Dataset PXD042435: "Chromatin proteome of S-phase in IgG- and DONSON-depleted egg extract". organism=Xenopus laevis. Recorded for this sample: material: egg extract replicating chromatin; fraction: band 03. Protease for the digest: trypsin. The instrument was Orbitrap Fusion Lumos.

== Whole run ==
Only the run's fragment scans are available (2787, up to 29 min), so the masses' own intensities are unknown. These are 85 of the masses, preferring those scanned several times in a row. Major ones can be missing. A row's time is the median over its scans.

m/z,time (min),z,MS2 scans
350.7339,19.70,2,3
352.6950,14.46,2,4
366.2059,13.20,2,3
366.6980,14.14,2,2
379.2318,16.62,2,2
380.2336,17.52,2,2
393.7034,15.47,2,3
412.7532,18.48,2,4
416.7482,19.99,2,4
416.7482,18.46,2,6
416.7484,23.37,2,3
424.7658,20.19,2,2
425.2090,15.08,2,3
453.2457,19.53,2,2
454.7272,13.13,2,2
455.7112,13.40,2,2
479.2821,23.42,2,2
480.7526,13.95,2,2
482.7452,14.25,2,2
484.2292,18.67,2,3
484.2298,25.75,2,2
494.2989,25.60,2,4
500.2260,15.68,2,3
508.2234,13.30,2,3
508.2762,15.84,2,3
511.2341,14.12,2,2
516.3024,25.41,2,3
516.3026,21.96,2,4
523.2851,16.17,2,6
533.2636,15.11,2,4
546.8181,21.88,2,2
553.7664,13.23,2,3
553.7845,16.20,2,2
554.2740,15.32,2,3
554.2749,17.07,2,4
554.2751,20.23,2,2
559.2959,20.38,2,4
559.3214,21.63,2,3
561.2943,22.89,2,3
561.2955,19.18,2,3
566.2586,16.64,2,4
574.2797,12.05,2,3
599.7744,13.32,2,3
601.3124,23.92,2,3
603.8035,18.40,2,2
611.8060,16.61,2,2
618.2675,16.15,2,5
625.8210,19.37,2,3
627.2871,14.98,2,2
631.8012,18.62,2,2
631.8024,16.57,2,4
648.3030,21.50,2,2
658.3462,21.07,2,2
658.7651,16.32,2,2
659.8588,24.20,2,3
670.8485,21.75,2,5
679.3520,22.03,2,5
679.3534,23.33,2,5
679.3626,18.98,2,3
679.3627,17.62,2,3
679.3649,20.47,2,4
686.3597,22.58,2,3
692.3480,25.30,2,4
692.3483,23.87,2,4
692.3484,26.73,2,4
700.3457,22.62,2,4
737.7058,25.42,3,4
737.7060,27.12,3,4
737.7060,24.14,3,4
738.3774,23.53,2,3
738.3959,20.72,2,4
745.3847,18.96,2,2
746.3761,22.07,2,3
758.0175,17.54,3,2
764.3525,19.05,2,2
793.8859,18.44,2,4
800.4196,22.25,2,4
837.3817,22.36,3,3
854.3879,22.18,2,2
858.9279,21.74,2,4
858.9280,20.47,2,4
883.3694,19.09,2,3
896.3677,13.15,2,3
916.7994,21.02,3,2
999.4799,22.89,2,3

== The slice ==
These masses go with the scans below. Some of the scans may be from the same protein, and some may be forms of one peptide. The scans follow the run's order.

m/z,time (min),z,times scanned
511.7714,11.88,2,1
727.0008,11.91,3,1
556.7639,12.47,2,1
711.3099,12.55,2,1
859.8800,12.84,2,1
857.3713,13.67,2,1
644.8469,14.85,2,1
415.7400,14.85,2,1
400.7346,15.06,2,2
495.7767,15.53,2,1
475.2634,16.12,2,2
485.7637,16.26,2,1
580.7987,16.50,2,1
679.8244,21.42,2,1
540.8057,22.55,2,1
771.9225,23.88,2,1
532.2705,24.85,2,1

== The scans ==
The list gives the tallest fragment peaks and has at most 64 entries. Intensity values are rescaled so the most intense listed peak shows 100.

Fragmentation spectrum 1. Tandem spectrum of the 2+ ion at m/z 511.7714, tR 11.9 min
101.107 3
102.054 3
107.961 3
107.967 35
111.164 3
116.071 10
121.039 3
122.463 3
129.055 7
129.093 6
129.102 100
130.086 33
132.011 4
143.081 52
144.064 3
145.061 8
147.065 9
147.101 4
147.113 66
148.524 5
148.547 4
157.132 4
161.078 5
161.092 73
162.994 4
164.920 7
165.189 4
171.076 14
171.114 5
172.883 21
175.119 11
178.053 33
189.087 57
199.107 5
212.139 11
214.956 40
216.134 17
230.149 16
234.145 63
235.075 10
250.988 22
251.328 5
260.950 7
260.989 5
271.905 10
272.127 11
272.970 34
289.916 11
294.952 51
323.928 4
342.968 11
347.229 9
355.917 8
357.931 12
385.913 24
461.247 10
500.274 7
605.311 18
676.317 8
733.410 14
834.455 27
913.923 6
Candidate peptides:
- TSTKEELSK | 99%
Annotation:
101.107 3 immonium K
102.054 3 immonium E
107.961 3 ?
107.967 35 ?
111.164 3 ?
116.071 10 ?
121.039 3 ?
122.463 3 ?
129.055 7 ?
129.093 6 ?
129.102 100 y1-H2O
130.086 33 y1-NH3
132.011 4 ?
143.081 52 ?
144.064 3 ?
145.061 8 ?
147.065 9 ?
147.101 4 ?
147.113 66 y1
148.524 5 ?
148.547 4 ?
157.132 4 ?
161.078 5 ?
161.092 73 a2
162.994 4 ?
164.920 7 ?
165.189 4 ?
171.076 14 b2-H2O
171.114 5 ?
172.883 21 ?
175.119 11 ?
178.053 33 ?
189.087 57 b2
199.107 5 ?
212.139 11 ?
214.956 40 ?
216.134 17 y2-H2O
230.149 16 ?
234.145 63 y2
235.075 10 ?
250.988 22 ?
251.328 5 ?
260.950 7 ?
260.989 5 ?
271.905 10 ?
272.127 11 b3-H2O
272.970 34 ?
289.916 11 ?
294.952 51 ?
323.928 4 ?
342.968 11 ?
347.229 9 y3
355.917 8 ?
357.931 12 ?
385.913 24 ?
461.247 10 y8 2+
500.274 7 KEEL internal
605.311 18 y5
676.317 8 b6
733.410 14 y6
834.455 27 y7
913.923 6 ?

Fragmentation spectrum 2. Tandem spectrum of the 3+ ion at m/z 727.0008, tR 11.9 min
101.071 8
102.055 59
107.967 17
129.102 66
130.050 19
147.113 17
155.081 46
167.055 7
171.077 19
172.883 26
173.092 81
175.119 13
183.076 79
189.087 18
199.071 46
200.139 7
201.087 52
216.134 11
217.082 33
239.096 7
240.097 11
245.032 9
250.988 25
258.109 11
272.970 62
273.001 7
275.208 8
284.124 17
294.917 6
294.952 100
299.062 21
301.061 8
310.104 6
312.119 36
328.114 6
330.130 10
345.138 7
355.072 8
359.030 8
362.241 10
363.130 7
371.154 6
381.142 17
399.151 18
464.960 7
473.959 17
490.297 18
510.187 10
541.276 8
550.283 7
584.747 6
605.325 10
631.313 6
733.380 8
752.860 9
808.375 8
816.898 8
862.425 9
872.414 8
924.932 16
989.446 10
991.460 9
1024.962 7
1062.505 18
Candidate peptides:
- EAESEQENAKAEEQDQSKK as its M+1 isotope | 99%
Annotation:
101.071 8 immonium Q
102.055 59 a1
107.967 17 ?
129.102 66 y1-H2O
130.050 19 ?
147.113 17 y1
155.081 46 ?
167.055 7 ?
171.077 19 ?
172.883 26 ?
173.092 81 a2
175.119 13 ?
183.076 79 b2-H2O
189.087 18 ES-CO internal
199.071 46 ES-H2O internal
200.139 7 AK internal
201.087 52 b2
216.134 11 SK internal
217.082 33 ES internal
239.096 7 ?
240.097 11 EQ-H2O internal
245.032 9 ?
250.988 25 ?
258.109 11 EQ internal
272.970 62 ?
273.001 7 ?
275.208 8 y2
284.124 17 ?
294.917 6 ?
294.952 100 ?
299.062 21 ?
301.061 8 ?
310.104 6 ?
312.119 36 b3-H2O
328.114 6 ?
330.130 10 b3
345.138 7 SEQ internal
355.072 8 ?
359.030 8 ?
362.241 10 y3
363.130 7 ?
371.154 6 ?
381.142 17 ?
399.151 18 b4-H2O
464.960 7 ?
473.959 17 ?
490.297 18 y4
510.187 10 ?
541.276 8 ?
550.283 7 ?
584.747 6 ?
605.325 10 y5
631.313 6 y11 2+
733.380 8 y6
752.860 9 y13 2+
808.375 8 y14-NH3 2+
816.898 8 y14 2+
862.425 9 y7
872.414 8 y15-H2O 2+
924.932 16 y16 2+
989.446 10 y17 2+
991.460 9 y8
1024.962 7 y18 2+
1062.505 18 y9

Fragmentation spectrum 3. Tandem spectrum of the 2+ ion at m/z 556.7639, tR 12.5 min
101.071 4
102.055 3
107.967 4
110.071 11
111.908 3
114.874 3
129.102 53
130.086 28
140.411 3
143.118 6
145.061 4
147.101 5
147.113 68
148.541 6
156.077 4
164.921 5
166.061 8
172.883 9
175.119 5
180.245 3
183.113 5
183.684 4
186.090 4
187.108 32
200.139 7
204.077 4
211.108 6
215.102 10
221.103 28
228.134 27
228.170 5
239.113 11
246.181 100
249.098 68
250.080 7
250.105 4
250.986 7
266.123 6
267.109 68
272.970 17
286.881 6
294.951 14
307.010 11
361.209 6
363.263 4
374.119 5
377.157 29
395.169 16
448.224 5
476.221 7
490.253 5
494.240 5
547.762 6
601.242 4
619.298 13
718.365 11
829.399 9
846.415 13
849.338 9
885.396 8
Candidate peptides:
- EHQVEEDVK | 99%
Annotation:
101.071 4 immonium Q
102.055 3 a1
107.967 4 ?
110.071 11 immonium H
111.908 3 ?
114.874 3 ?
129.102 53 y1-H2O
130.086 28 y1-NH3
140.411 3 ?
143.118 6 ?
145.061 4 ?
147.101 5 ?
147.113 68 y1
148.541 6 ?
156.077 4 ?
164.921 5 ?
166.061 8 ?
172.883 9 ?
175.119 5 ?
180.245 3 ?
183.113 5 ?
183.684 4 ?
186.090 4 ?
187.108 32 DV-CO internal
200.139 7 QV-CO internal
204.077 4 ?
211.108 6 ?
215.102 10 DV internal
221.103 28 ?
228.134 27 QV internal
228.170 5 y2-H2O
239.113 11 a2
246.181 100 y2
249.098 68 b2-H2O
250.080 7 ?
250.105 4 ?
250.986 7 ?
266.123 6 HQ internal
267.109 68 b2
272.970 17 ?
286.881 6 ?
294.951 14 ?
307.010 11 ?
361.209 6 y3
363.263 4 ?
374.119 5 EED internal
377.157 29 b3-H2O
395.169 16 b3
448.224 5 ?
476.221 7 b4-H2O
490.253 5 y4
494.240 5 b4
547.762 6 prec-H2O 2+
601.242 4 ?
619.298 13 y5
718.365 11 y6
829.399 9 y7-NH3
846.415 13 y7
849.338 9 b7-H2O
885.396 8 ?

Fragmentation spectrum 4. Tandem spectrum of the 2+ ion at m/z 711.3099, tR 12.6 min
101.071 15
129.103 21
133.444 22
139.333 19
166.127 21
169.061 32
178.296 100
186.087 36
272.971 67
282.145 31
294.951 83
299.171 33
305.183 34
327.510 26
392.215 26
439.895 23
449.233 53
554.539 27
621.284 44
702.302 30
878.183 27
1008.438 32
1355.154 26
Candidate peptides:
- QGLDDGSQGDGSGTK | 99%
Annotation:
101.071 15 a1
129.103 21 y1-H2O
133.444 22 ?
139.333 19 ?
166.127 21 ?
169.061 32 b2-NH3
178.296 100 ?
186.087 36 b2
272.971 67 ?
282.145 31 b3-NH3
294.951 83 ?
299.171 33 b3
305.183 34 y3
327.510 26 ?
392.215 26 y4
439.895 23 ?
449.233 53 y5
554.539 27 ?
621.284 44 y7
702.302 30 prec-H2O 2+
878.183 27 ?
1008.438 32 y11
1355.154 26 ?

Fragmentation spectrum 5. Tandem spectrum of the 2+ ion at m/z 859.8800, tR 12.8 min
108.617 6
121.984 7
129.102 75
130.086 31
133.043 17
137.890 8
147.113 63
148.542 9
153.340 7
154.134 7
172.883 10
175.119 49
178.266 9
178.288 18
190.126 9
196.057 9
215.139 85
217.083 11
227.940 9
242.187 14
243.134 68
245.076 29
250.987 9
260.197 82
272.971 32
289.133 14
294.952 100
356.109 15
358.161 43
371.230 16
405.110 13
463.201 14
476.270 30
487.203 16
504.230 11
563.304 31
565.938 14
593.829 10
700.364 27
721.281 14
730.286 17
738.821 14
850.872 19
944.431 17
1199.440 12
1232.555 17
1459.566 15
Candidate peptides:
- IEDEC[Carbamidomethyl]KEDHSSELK | 99%
Annotation:
108.617 6 ?
121.984 7 ?
129.102 75 y1-H2O
130.086 31 y1-NH3
133.043 17 immonium C(cam)
137.890 8 ?
147.113 63 y1
148.542 9 ?
153.340 7 ?
154.134 7 ?
172.883 10 ?
175.119 49 ?
178.266 9 ?
178.288 18 ?
190.126 9 ?
196.057 9 ?
215.139 85 a2
217.083 11 SE internal
227.940 9 ?
242.187 14 y2-H2O
243.134 68 b2
245.076 29 ED internal
250.987 9 ?
260.197 82 y2
272.971 32 ?
289.133 14 C[Carbamidomethyl]K internal
294.952 100 ?
356.109 15 ?
358.161 43 b3
371.230 16 y3-H2O
405.110 13 DEC[Carbamidomethyl] internal
463.201 14 ?
476.270 30 y4
487.203 16 b4
504.230 11 ?
563.304 31 y5
565.938 14 ?
593.829 10 ?
700.364 27 y6
721.281 14 b12-H2O 2+
730.286 17 b12 2+
738.821 14 y12 2+
850.872 19 prec-H2O 2+
944.431 17 y8
1199.440 12 ?
1232.555 17 y10
1459.566 15 b12

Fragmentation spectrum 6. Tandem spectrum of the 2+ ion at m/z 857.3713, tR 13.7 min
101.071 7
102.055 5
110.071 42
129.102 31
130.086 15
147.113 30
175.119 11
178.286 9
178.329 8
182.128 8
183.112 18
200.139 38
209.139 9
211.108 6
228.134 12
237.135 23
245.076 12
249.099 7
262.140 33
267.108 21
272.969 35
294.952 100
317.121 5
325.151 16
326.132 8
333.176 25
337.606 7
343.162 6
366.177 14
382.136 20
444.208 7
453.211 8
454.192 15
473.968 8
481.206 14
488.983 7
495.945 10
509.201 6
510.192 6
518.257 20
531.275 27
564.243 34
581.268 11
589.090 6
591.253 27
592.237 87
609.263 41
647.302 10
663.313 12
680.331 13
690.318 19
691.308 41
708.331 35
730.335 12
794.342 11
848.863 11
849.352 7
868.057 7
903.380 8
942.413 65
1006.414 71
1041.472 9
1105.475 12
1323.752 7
Candidate peptides:
- QVDEHVPDM[Oxidation]EGQADK | 99%
Annotation:
101.071 7 a1
102.055 5 immonium E
110.071 42 immonium H
129.102 31 y1-H2O
130.086 15 y1-NH3
147.113 30 y1
175.119 11 ?
178.286 9 ?
178.329 8 ?
182.128 8 ?
183.112 18 ?
200.139 38 a2
209.139 9 HV-CO internal
211.108 6 b2-NH3
228.134 12 b2
237.135 23 HV internal
245.076 12 DE internal
249.099 7 EH-H2O internal
262.140 33 y2
267.108 21 EH internal
272.969 35 ?
294.952 100 ?
317.121 5 ?
325.151 16 b3-H2O
326.132 8 b3-NH3
333.176 25 y3
337.606 7 ?
343.162 6 b3
366.177 14 EHV internal
382.136 20 DEH internal
444.208 7 y4-NH3
453.211 8 ?
454.192 15 b4-H2O
473.968 8 ?
481.206 14 VDEH internal
488.983 7 ?
495.945 10 ?
509.201 6 ?
510.192 6 ?
518.257 20 y5
531.275 27 ?
564.243 34 ?
581.268 11 a5
589.090 6 ?
591.253 27 b5-H2O
592.237 87 b5-NH3
609.263 41 b5
647.302 10 y6
663.313 12 ?
680.331 13 a6
690.318 19 b6-H2O
691.308 41 b6-NH3
708.331 35 b6
730.335 12 y7-CH4SO
794.342 11 y7
848.863 11 prec-NH3 2+
849.352 7 ?
868.057 7 ?
903.380 8 b8-NH3
942.413 65 y9-CH4SO
1006.414 71 y9
1041.472 9 ?
1105.475 12 y10
1323.752 7 ?

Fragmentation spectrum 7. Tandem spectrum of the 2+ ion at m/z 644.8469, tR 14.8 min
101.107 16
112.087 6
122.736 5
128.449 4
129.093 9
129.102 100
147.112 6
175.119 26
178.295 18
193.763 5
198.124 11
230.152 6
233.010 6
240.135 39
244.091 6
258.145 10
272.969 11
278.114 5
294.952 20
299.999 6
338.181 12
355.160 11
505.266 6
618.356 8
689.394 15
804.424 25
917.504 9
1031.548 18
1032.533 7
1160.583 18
Candidate peptides:
- KENLDAIQTTR | 99%
Annotation:
101.107 16 a1
112.087 6 immonium R-NH3
122.736 5 ?
128.449 4 ?
129.093 9 ?
129.102 100 ?
147.112 6 ?
175.119 26 y1
178.295 18 ?
193.763 5 ?
198.124 11 ?
230.152 6 a2
233.010 6 ?
240.135 39 b2-H2O
244.091 6 EN internal
258.145 10 b2
272.969 11 ?
278.114 5 ?
294.952 20 ?
299.999 6 ?
338.181 12 ?
355.160 11 b3-NH3
505.266 6 ?
618.356 8 y5
689.394 15 y6
804.424 25 y7
917.504 9 y8
1031.548 18 y9
1032.533 7 ?
1160.583 18 y10

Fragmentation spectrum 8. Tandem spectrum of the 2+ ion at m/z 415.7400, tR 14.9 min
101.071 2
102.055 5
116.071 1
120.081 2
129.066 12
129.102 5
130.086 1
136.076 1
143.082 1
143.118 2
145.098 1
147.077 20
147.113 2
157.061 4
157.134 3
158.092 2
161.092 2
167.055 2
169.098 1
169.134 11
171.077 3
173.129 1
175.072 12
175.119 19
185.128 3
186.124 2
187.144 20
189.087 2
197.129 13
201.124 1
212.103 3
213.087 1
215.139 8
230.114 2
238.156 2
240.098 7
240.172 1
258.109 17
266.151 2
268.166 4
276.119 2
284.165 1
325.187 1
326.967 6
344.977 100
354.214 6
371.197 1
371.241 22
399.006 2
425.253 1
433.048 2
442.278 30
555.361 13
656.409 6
Candidate peptides:
- SSTLAPVR | 98%
Annotation:
101.071 2 ?
102.055 5 ?
116.071 1 ?
120.081 2 ?
129.066 12 ?
129.102 5 ?
130.086 1 ?
136.076 1 ?
143.082 1 ?
143.118 2 ?
145.098 1 ?
147.077 20 a2
147.113 2 ?
157.061 4 b2-H2O
157.134 3 ?
158.092 2 y1-NH3
161.092 2 ?
167.055 2 ?
169.098 1 ?
169.134 11 ?
171.077 3 ?
173.129 1 ?
175.072 12 b2
175.119 19 y1
185.128 3 ?
186.124 2 ?
187.144 20 ?
189.087 2 ?
197.129 13 ?
201.124 1 ?
212.103 3 ?
213.087 1 ?
215.139 8 ?
230.114 2 ?
238.156 2 ?
240.098 7 ?
240.172 1 ?
258.109 17 b3-H2O
266.151 2 ?
268.166 4 APV internal
276.119 2 b3
284.165 1 ?
325.187 1 ?
326.967 6 ?
344.977 100 ?
354.214 6 y3-NH3
371.197 1 b4-H2O
371.241 22 y3
399.006 2 ?
425.253 1 y4-NH3
433.048 2 ?
442.278 30 y4
555.361 13 y5
656.409 6 y6

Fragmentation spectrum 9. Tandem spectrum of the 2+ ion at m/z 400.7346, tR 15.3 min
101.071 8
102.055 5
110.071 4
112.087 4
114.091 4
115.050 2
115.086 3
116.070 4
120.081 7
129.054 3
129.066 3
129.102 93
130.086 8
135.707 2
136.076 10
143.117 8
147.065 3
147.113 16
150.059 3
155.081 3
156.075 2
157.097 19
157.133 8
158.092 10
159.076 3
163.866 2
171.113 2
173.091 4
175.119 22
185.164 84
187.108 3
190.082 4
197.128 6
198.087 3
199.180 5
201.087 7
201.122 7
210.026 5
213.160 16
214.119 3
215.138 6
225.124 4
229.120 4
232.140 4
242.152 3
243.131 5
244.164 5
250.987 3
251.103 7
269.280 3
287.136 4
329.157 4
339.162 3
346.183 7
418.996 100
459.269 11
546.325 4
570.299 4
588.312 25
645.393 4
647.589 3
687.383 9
Candidate peptides:
- LVEINGR | 95%
Annotation:
101.071 8 ?
102.055 5 immonium E
110.071 4 ?
112.087 4 immonium R-NH3
114.091 4 ?
115.050 2 ?
115.086 3 ?
116.070 4 ?
120.081 7 ?
129.054 3 ?
129.066 3 ?
129.102 93 ?
130.086 8 ?
135.707 2 ?
136.076 10 ?
143.117 8 ?
147.065 3 ?
147.113 16 ?
150.059 3 ?
155.081 3 ?
156.075 2 ?
157.097 19 ?
157.133 8 ?
158.092 10 y1-NH3
159.076 3 ?
163.866 2 ?
171.113 2 ?
173.091 4 ?
175.119 22 y1
185.164 84 a2
187.108 3 ?
190.082 4 ?
197.128 6 ?
198.087 3 ?
199.180 5 ?
201.087 7 ?
201.122 7 ?
210.026 5 ?
213.160 16 b2
214.119 3 ?
215.138 6 ?
225.124 4 ?
229.120 4 ?
232.140 4 y2
242.152 3 ?
243.131 5 ?
244.164 5 ?
250.987 3 ?
251.103 7 ?
269.280 3 ?
287.136 4 ?
329.157 4 y3-NH3
339.162 3 ?
346.183 7 y3
418.996 100 ?
459.269 11 y4
546.325 4 ?
570.299 4 y5-H2O
588.312 25 y5
645.393 4 ?
647.589 3 ?
687.383 9 y6

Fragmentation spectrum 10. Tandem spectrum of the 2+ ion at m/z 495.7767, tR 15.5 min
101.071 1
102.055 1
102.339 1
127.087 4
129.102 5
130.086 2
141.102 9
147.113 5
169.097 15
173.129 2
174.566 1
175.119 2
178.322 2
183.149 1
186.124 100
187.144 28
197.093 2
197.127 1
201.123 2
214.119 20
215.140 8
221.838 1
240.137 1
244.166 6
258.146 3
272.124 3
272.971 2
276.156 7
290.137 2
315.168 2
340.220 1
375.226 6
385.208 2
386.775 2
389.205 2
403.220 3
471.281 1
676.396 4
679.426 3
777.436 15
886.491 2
Candidate peptides:
- NVTSTIVEK | 98%
Annotation:
101.071 1 ?
102.055 1 immonium E
102.339 1 ?
127.087 4 ?
129.102 5 y1-H2O
130.086 2 y1-NH3
141.102 9 ?
147.113 5 y1
169.097 15 ?
173.129 2 VT-CO internal
174.566 1 ?
175.119 2 ?
178.322 2 ?
183.149 1 ?
186.124 100 a2
187.144 28 TI-CO internal
197.093 2 b2-NH3
197.127 1 TI-H2O internal
201.123 2 VT internal
214.119 20 b2
215.140 8 TI internal
221.838 1 ?
240.137 1 ?
244.166 6 ?
258.146 3 y2-H2O
272.124 3 TST-H2O internal
272.971 2 ?
276.156 7 y2
290.137 2 TST internal
315.168 2 b3
340.220 1 ?
375.226 6 y3
385.208 2 ?
386.775 2 ?
389.205 2 VTST internal
403.220 3 TSTI internal
471.281 1 y4-NH3
676.396 4 y6
679.426 3 ?
777.436 15 y7
886.491 2 ?

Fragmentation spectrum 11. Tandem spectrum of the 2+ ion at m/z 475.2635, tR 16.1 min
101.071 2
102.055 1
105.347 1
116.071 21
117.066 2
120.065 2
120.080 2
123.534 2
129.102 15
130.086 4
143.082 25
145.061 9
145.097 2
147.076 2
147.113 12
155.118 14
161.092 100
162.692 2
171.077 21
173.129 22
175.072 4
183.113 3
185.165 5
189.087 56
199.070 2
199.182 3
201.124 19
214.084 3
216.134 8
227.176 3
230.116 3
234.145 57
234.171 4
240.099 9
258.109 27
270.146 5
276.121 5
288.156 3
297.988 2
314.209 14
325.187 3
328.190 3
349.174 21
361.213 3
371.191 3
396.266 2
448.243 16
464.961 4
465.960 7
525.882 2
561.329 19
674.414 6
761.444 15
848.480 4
Candidate peptides:
- TSSILVDSK | 99%
Annotation:
101.071 2 ?
102.055 1 ?
105.347 1 ?
116.071 21 ?
117.066 2 ?
120.065 2 ?
120.080 2 ?
123.534 2 ?
129.102 15 y1-H2O
130.086 4 y1-NH3
143.082 25 ?
145.061 9 ?
145.097 2 ?
147.076 2 SS-CO internal
147.113 12 y1
155.118 14 ?
161.092 100 a2
162.692 2 ?
171.077 21 b2-H2O
173.129 22 SI-CO internal
175.072 4 SS internal
183.113 3 SI-H2O internal
185.165 5 ?
189.087 56 b2
199.070 2 ?
199.182 3 IL-CO internal
201.124 19 SI internal
214.084 3 ?
216.134 8 y2-H2O
227.176 3 IL internal
230.116 3 ?
234.145 57 y2
234.171 4 ?
240.099 9 ?
258.109 27 b3-H2O
270.146 5 SSI-H2O internal
276.121 5 b3
288.156 3 SSI internal
297.988 2 ?
314.209 14 SIL internal
325.187 3 ?
328.190 3 LVD internal
349.174 21 y3
361.213 3 ?
371.191 3 b4-H2O
396.266 2 ?
448.243 16 y4
464.961 4 ?
465.960 7 ?
525.882 2 ?
561.329 19 y5
674.414 6 y6
761.444 15 y7
848.480 4 y8

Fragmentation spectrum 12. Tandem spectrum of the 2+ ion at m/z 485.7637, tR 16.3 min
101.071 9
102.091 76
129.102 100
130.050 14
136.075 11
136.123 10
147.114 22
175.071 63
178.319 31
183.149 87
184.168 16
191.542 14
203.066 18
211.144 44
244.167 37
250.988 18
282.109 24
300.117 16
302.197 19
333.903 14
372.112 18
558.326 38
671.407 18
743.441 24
Candidate peptides:
- DSPLISNPK | 98%
Annotation:
101.071 9 ?
102.091 76 ?
129.102 100 y1-H2O
130.050 14 ?
136.075 11 ?
136.123 10 ?
147.114 22 y1
175.071 63 a2
178.319 31 ?
183.149 87 ?
184.168 16 ?
191.542 14 ?
203.066 18 b2
211.144 44 ?
244.167 37 y2
250.988 18 ?
282.109 24 b3-H2O
300.117 16 b3
302.197 19 ?
333.903 14 ?
372.112 18 ?
558.326 38 y5
671.407 18 y6
743.441 24 ?

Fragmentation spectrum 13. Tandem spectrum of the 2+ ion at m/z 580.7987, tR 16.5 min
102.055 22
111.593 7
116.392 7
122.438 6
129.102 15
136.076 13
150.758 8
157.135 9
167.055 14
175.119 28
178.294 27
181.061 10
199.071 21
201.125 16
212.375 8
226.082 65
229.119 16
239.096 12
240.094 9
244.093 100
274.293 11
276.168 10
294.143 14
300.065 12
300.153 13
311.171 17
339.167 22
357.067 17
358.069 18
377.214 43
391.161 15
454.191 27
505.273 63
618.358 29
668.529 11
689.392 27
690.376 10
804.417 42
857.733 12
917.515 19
Against scan 7, this peptide measures about 128.10 Da lighter. Recurring here: scan 7's y1, y5, y6, y7 and y8.
Candidate peptides:
- ENLDAIQTTR | 99%
Annotation:
102.055 22 a1
111.593 7 ?
116.392 7 ?
122.438 6 ?
129.102 15 ?
136.076 13 ?
150.758 8 ?
157.135 9 ?
167.055 14 ?
175.119 28 y1
178.294 27 ?
181.061 10 ?
199.071 21 ?
201.125 16 LD-CO internal
212.375 8 ?
226.082 65 b2-H2O
229.119 16 LD internal
239.096 12 ?
240.094 9 ?
244.093 100 b2
274.293 11 ?
276.168 10 y2
294.143 14 ?
300.065 12 ?
300.153 13 LDA internal
311.171 17 ?
339.167 22 b3-H2O
357.067 17 ?
358.069 18 ?
377.214 43 y3
391.161 15 ?
454.191 27 b4-H2O
505.273 63 y4
618.358 29 y5
668.529 11 ?
689.392 27 y6
690.376 10 ?
804.417 42 y7
857.733 12 ?
917.515 19 y8

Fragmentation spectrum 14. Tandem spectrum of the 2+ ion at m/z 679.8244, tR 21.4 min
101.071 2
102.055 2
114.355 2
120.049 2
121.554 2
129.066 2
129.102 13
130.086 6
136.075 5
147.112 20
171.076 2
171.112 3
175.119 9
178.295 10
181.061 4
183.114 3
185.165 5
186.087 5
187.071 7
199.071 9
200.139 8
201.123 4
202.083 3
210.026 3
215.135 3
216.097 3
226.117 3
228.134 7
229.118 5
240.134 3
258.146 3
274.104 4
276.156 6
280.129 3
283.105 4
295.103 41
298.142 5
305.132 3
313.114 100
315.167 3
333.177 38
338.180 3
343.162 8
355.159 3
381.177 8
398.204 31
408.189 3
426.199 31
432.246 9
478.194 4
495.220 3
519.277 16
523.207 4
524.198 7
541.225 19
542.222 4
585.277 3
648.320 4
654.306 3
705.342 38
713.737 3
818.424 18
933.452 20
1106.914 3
Candidate peptides:
- [Gln->pyro-Glu]-QSNLDLGESVGEK | 99%
Annotation:
101.071 2 immonium Q
102.055 2 immonium E
114.355 2 ?
120.049 2 ?
121.554 2 ?
129.066 2 ?
129.102 13 y1-H2O
130.086 6 y1-NH3
136.075 5 ?
147.112 20 y1
171.076 2 a2
171.112 3 LG internal
175.119 9 ?
178.295 10 ?
181.061 4 b2-H2O
183.114 3 ?
185.165 5 ?
186.087 5 ?
187.071 7 GE internal
199.071 9 b2
200.139 8 NL-CO internal
201.123 4 LD-CO internal
202.083 3 SN internal
210.026 3 ?
215.135 3 ?
216.097 3 ?
226.117 3 ?
228.134 7 NL internal
229.118 5 LD internal
240.134 3 ?
258.146 3 y2-H2O
274.104 4 GES internal
276.156 6 y2
280.129 3 ?
283.105 4 ?
295.103 41 b3-H2O
298.142 5 ?
305.132 3 ?
313.114 100 b3
315.167 3 y3-H2O
333.177 38 y3
338.180 3 ?
343.162 8 NLD internal
355.159 3 ?
381.177 8 ?
398.204 31 a4
408.189 3 b4-H2O
426.199 31 b4
432.246 9 y4
478.194 4 ?
495.220 3 ?
519.277 16 y5
523.207 4 ?
524.198 7 b5-NH3
541.225 19 b5
542.222 4 ?
585.277 3 ?
648.320 4 y6
654.306 3 b6
705.342 38 y7
713.737 3 ?
818.424 18 y8
933.452 20 y9
1106.914 3 ?

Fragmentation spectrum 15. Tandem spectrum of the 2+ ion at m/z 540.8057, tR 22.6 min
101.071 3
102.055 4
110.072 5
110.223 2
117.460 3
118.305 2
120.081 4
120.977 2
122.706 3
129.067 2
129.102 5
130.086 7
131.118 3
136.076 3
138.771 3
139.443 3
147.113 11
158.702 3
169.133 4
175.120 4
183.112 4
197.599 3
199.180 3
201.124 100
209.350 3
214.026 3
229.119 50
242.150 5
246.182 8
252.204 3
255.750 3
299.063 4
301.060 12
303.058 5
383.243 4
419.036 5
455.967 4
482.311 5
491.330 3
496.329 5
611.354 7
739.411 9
Candidate peptides:
- DLLQDLHVK | 99%
Annotation:
101.071 3 immonium Q
102.055 4 ?
110.072 5 immonium H
110.223 2 ?
117.460 3 ?
118.305 2 ?
120.081 4 ?
120.977 2 ?
122.706 3 ?
129.067 2 ?
129.102 5 y1-H2O
130.086 7 y1-NH3
131.118 3 ?
136.076 3 ?
138.771 3 ?
139.443 3 ?
147.113 11 y1
158.702 3 ?
169.133 4 ?
175.120 4 ?
183.112 4 ?
197.599 3 ?
199.180 3 ?
201.124 100 a2
209.350 3 ?
214.026 3 ?
229.119 50 b2
242.150 5 LQ internal
246.182 8 y2
252.204 3 ?
255.750 3 ?
299.063 4 ?
301.060 12 ?
303.058 5 ?
383.243 4 y3
419.036 5 ?
455.967 4 ?
482.311 5 ?
491.330 3 ?
496.329 5 y4
611.354 7 y5
739.411 9 y6

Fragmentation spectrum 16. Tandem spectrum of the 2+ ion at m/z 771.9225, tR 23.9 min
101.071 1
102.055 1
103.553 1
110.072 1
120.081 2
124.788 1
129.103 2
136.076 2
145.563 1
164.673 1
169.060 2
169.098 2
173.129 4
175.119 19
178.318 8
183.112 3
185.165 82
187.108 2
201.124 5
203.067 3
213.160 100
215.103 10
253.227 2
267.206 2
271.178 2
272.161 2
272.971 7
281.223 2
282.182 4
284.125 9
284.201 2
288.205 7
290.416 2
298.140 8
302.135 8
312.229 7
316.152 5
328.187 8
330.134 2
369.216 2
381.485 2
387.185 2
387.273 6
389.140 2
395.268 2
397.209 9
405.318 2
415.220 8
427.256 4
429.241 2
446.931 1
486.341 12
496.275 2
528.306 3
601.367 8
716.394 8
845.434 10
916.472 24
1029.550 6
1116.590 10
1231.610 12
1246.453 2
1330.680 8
Candidate peptides:
- VLVDSLAEDDVVLR | 99%
Annotation:
101.071 1 ?
102.055 1 immonium E
103.553 1 ?
110.072 1 ?
120.081 2 ?
124.788 1 ?
129.103 2 ?
136.076 2 ?
145.563 1 ?
164.673 1 ?
169.060 2 ?
169.098 2 ?
173.129 4 SL-CO internal
175.119 19 y1
178.318 8 ?
183.112 3 SL-H2O internal
185.165 82 a2
187.108 2 VD-CO internal
201.124 5 SL internal
203.067 3 DS internal
213.160 100 b2
215.103 10 VD internal
253.227 2 ?
267.206 2 ?
271.178 2 y2-NH3
272.161 2 SLA internal
272.971 7 ?
281.223 2 ?
282.182 4 ?
284.125 9 VDS-H2O internal
284.201 2 ?
288.205 7 y2
290.416 2 ?
298.140 8 DSL-H2O internal
302.135 8 VDS internal
312.229 7 b3
316.152 5 DSL internal
328.187 8 LVD internal
330.134 2 ?
369.216 2 ?
381.485 2 ?
387.185 2 DSLA internal
387.273 6 y3
389.140 2 ?
395.268 2 ?
397.209 9 ?
405.318 2 ?
415.220 8 LVDS internal
427.256 4 b4
429.241 2 ?
446.931 1 ?
486.341 12 y4
496.275 2 b5-H2O
528.306 3 ?
601.367 8 y5
716.394 8 y6
845.434 10 y7
916.472 24 y8
1029.550 6 y9
1116.590 10 y10
1231.610 12 y11
1246.453 2 ?
1330.680 8 y12

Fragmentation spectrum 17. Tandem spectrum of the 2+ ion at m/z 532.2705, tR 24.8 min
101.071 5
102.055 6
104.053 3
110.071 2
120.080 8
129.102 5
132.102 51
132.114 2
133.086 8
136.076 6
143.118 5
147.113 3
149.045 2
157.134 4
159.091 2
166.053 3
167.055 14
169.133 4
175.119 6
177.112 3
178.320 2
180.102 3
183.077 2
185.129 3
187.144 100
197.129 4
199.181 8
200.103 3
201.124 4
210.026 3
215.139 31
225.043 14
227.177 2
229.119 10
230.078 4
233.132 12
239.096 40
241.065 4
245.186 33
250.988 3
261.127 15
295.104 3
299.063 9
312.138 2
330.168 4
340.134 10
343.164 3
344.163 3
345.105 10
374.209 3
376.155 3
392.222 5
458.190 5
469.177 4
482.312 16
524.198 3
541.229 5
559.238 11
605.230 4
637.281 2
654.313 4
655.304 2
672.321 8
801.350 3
Candidate peptides:
- TLDNDIM[Oxidation]LI | 98%
Annotation:
101.071 5 ?
102.055 6 ?
104.053 3 immonium M
110.071 2 ?
120.080 8 ?
129.102 5 ?
132.102 51 y1
132.114 2 ?
133.086 8 ?
136.076 6 ?
143.118 5 ?
147.113 3 ?
149.045 2 ?
157.134 4 ?
159.091 2 ?
166.053 3 ?
167.055 14 ?
169.133 4 ?
175.119 6 ?
177.112 3 ?
178.320 2 ?
180.102 3 ?
183.077 2 ?
185.129 3 ?
187.144 100 a2
197.129 4 b2-H2O
199.181 8 ?
200.103 3 ?
201.124 4 LD-CO internal
210.026 3 ?
215.139 31 b2
225.043 14 ?
227.177 2 y2-H2O
229.119 10 LD internal
230.078 4 DN internal
233.132 12 IM[Oxidation]-CO internal
239.096 40 ?
241.065 4 ?
245.186 33 y2
250.988 3 ?
261.127 15 IM[Oxidation] internal
295.104 3 ?
299.063 9 ?
312.138 2 ?
330.168 4 b3
340.134 10 ?
343.164 3 LDN internal
344.163 3 ?
345.105 10 DND internal
374.209 3 y3-H2O
376.155 3 DIM[Oxidation] internal
392.222 5 y3
458.190 5 LDND internal
469.177 4 ?
482.312 16 ?
524.198 3 ?
541.229 5 b5-H2O
559.238 11 b5
605.230 4 ?
637.281 2 ?
654.313 4 b6-H2O
655.304 2 ?
672.321 8 b6
801.350 3 b7-H2O

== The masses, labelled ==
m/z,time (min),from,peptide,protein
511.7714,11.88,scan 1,TSTKEELSK,mdc1.L
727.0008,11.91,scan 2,EAESEQENAKAEEQDQSKK as its M+1 isotope,mdc1.L
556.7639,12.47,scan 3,EHQVEEDVK,a variant or close relative of mdc1.L
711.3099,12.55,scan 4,QGLDDGSQGDGSGTK,myo18a.L
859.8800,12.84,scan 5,IEDEC[Carbamidomethyl]KEDHSSELK,mdc1.L
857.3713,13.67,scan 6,QVDEHVPDM[Oxidation]EGQADK,mdc1.L
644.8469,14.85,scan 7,KENLDAIQTTR,mdc1.L
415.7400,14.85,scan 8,SSTLAPVR,mdc1.L
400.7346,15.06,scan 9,LVEINGR,myo18a.L
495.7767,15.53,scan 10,NVTSTIVEK,mdc1.L
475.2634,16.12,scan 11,TSSILVDSK,mdc1.L
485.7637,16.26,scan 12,DSPLISNPK,mdc1.L
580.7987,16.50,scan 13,ENLDAIQTTR,mdc1.L
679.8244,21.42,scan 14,[Gln->pyro-Glu]-QSNLDLGESVGEK,mdc1.L
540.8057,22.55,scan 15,DLLQDLHVK,nup205.S
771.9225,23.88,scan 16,VLVDSLAEDDVVLR,nup205.S
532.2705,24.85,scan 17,TLDNDIM[Oxidation]LI,"Trypsin (P00761) of Sus scrofa, a contaminant"

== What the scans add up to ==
- Scans 1, 2, 3, 5, 6, 7, 8, 10, 11, 12, 13 and 14: 12 peptides of Mediator of DNA damage checkpoint protein 1 (mdc1.L, A0A8J0TJ65) or of its close relatives.
- Scans 4 and 9: 2 peptides of Unconventional myosin-XVIIIa (myo18a.L, A0A8J1M7K6). These scans cover residues 281-287 and 826-840 of its 2563 residues.
- Scans 15 and 16: 2 peptides of MGC83295 protein (nup205.S, Q642R6). These scans cover residues 1311-1319 and 1523-1536 of its 2011 residues.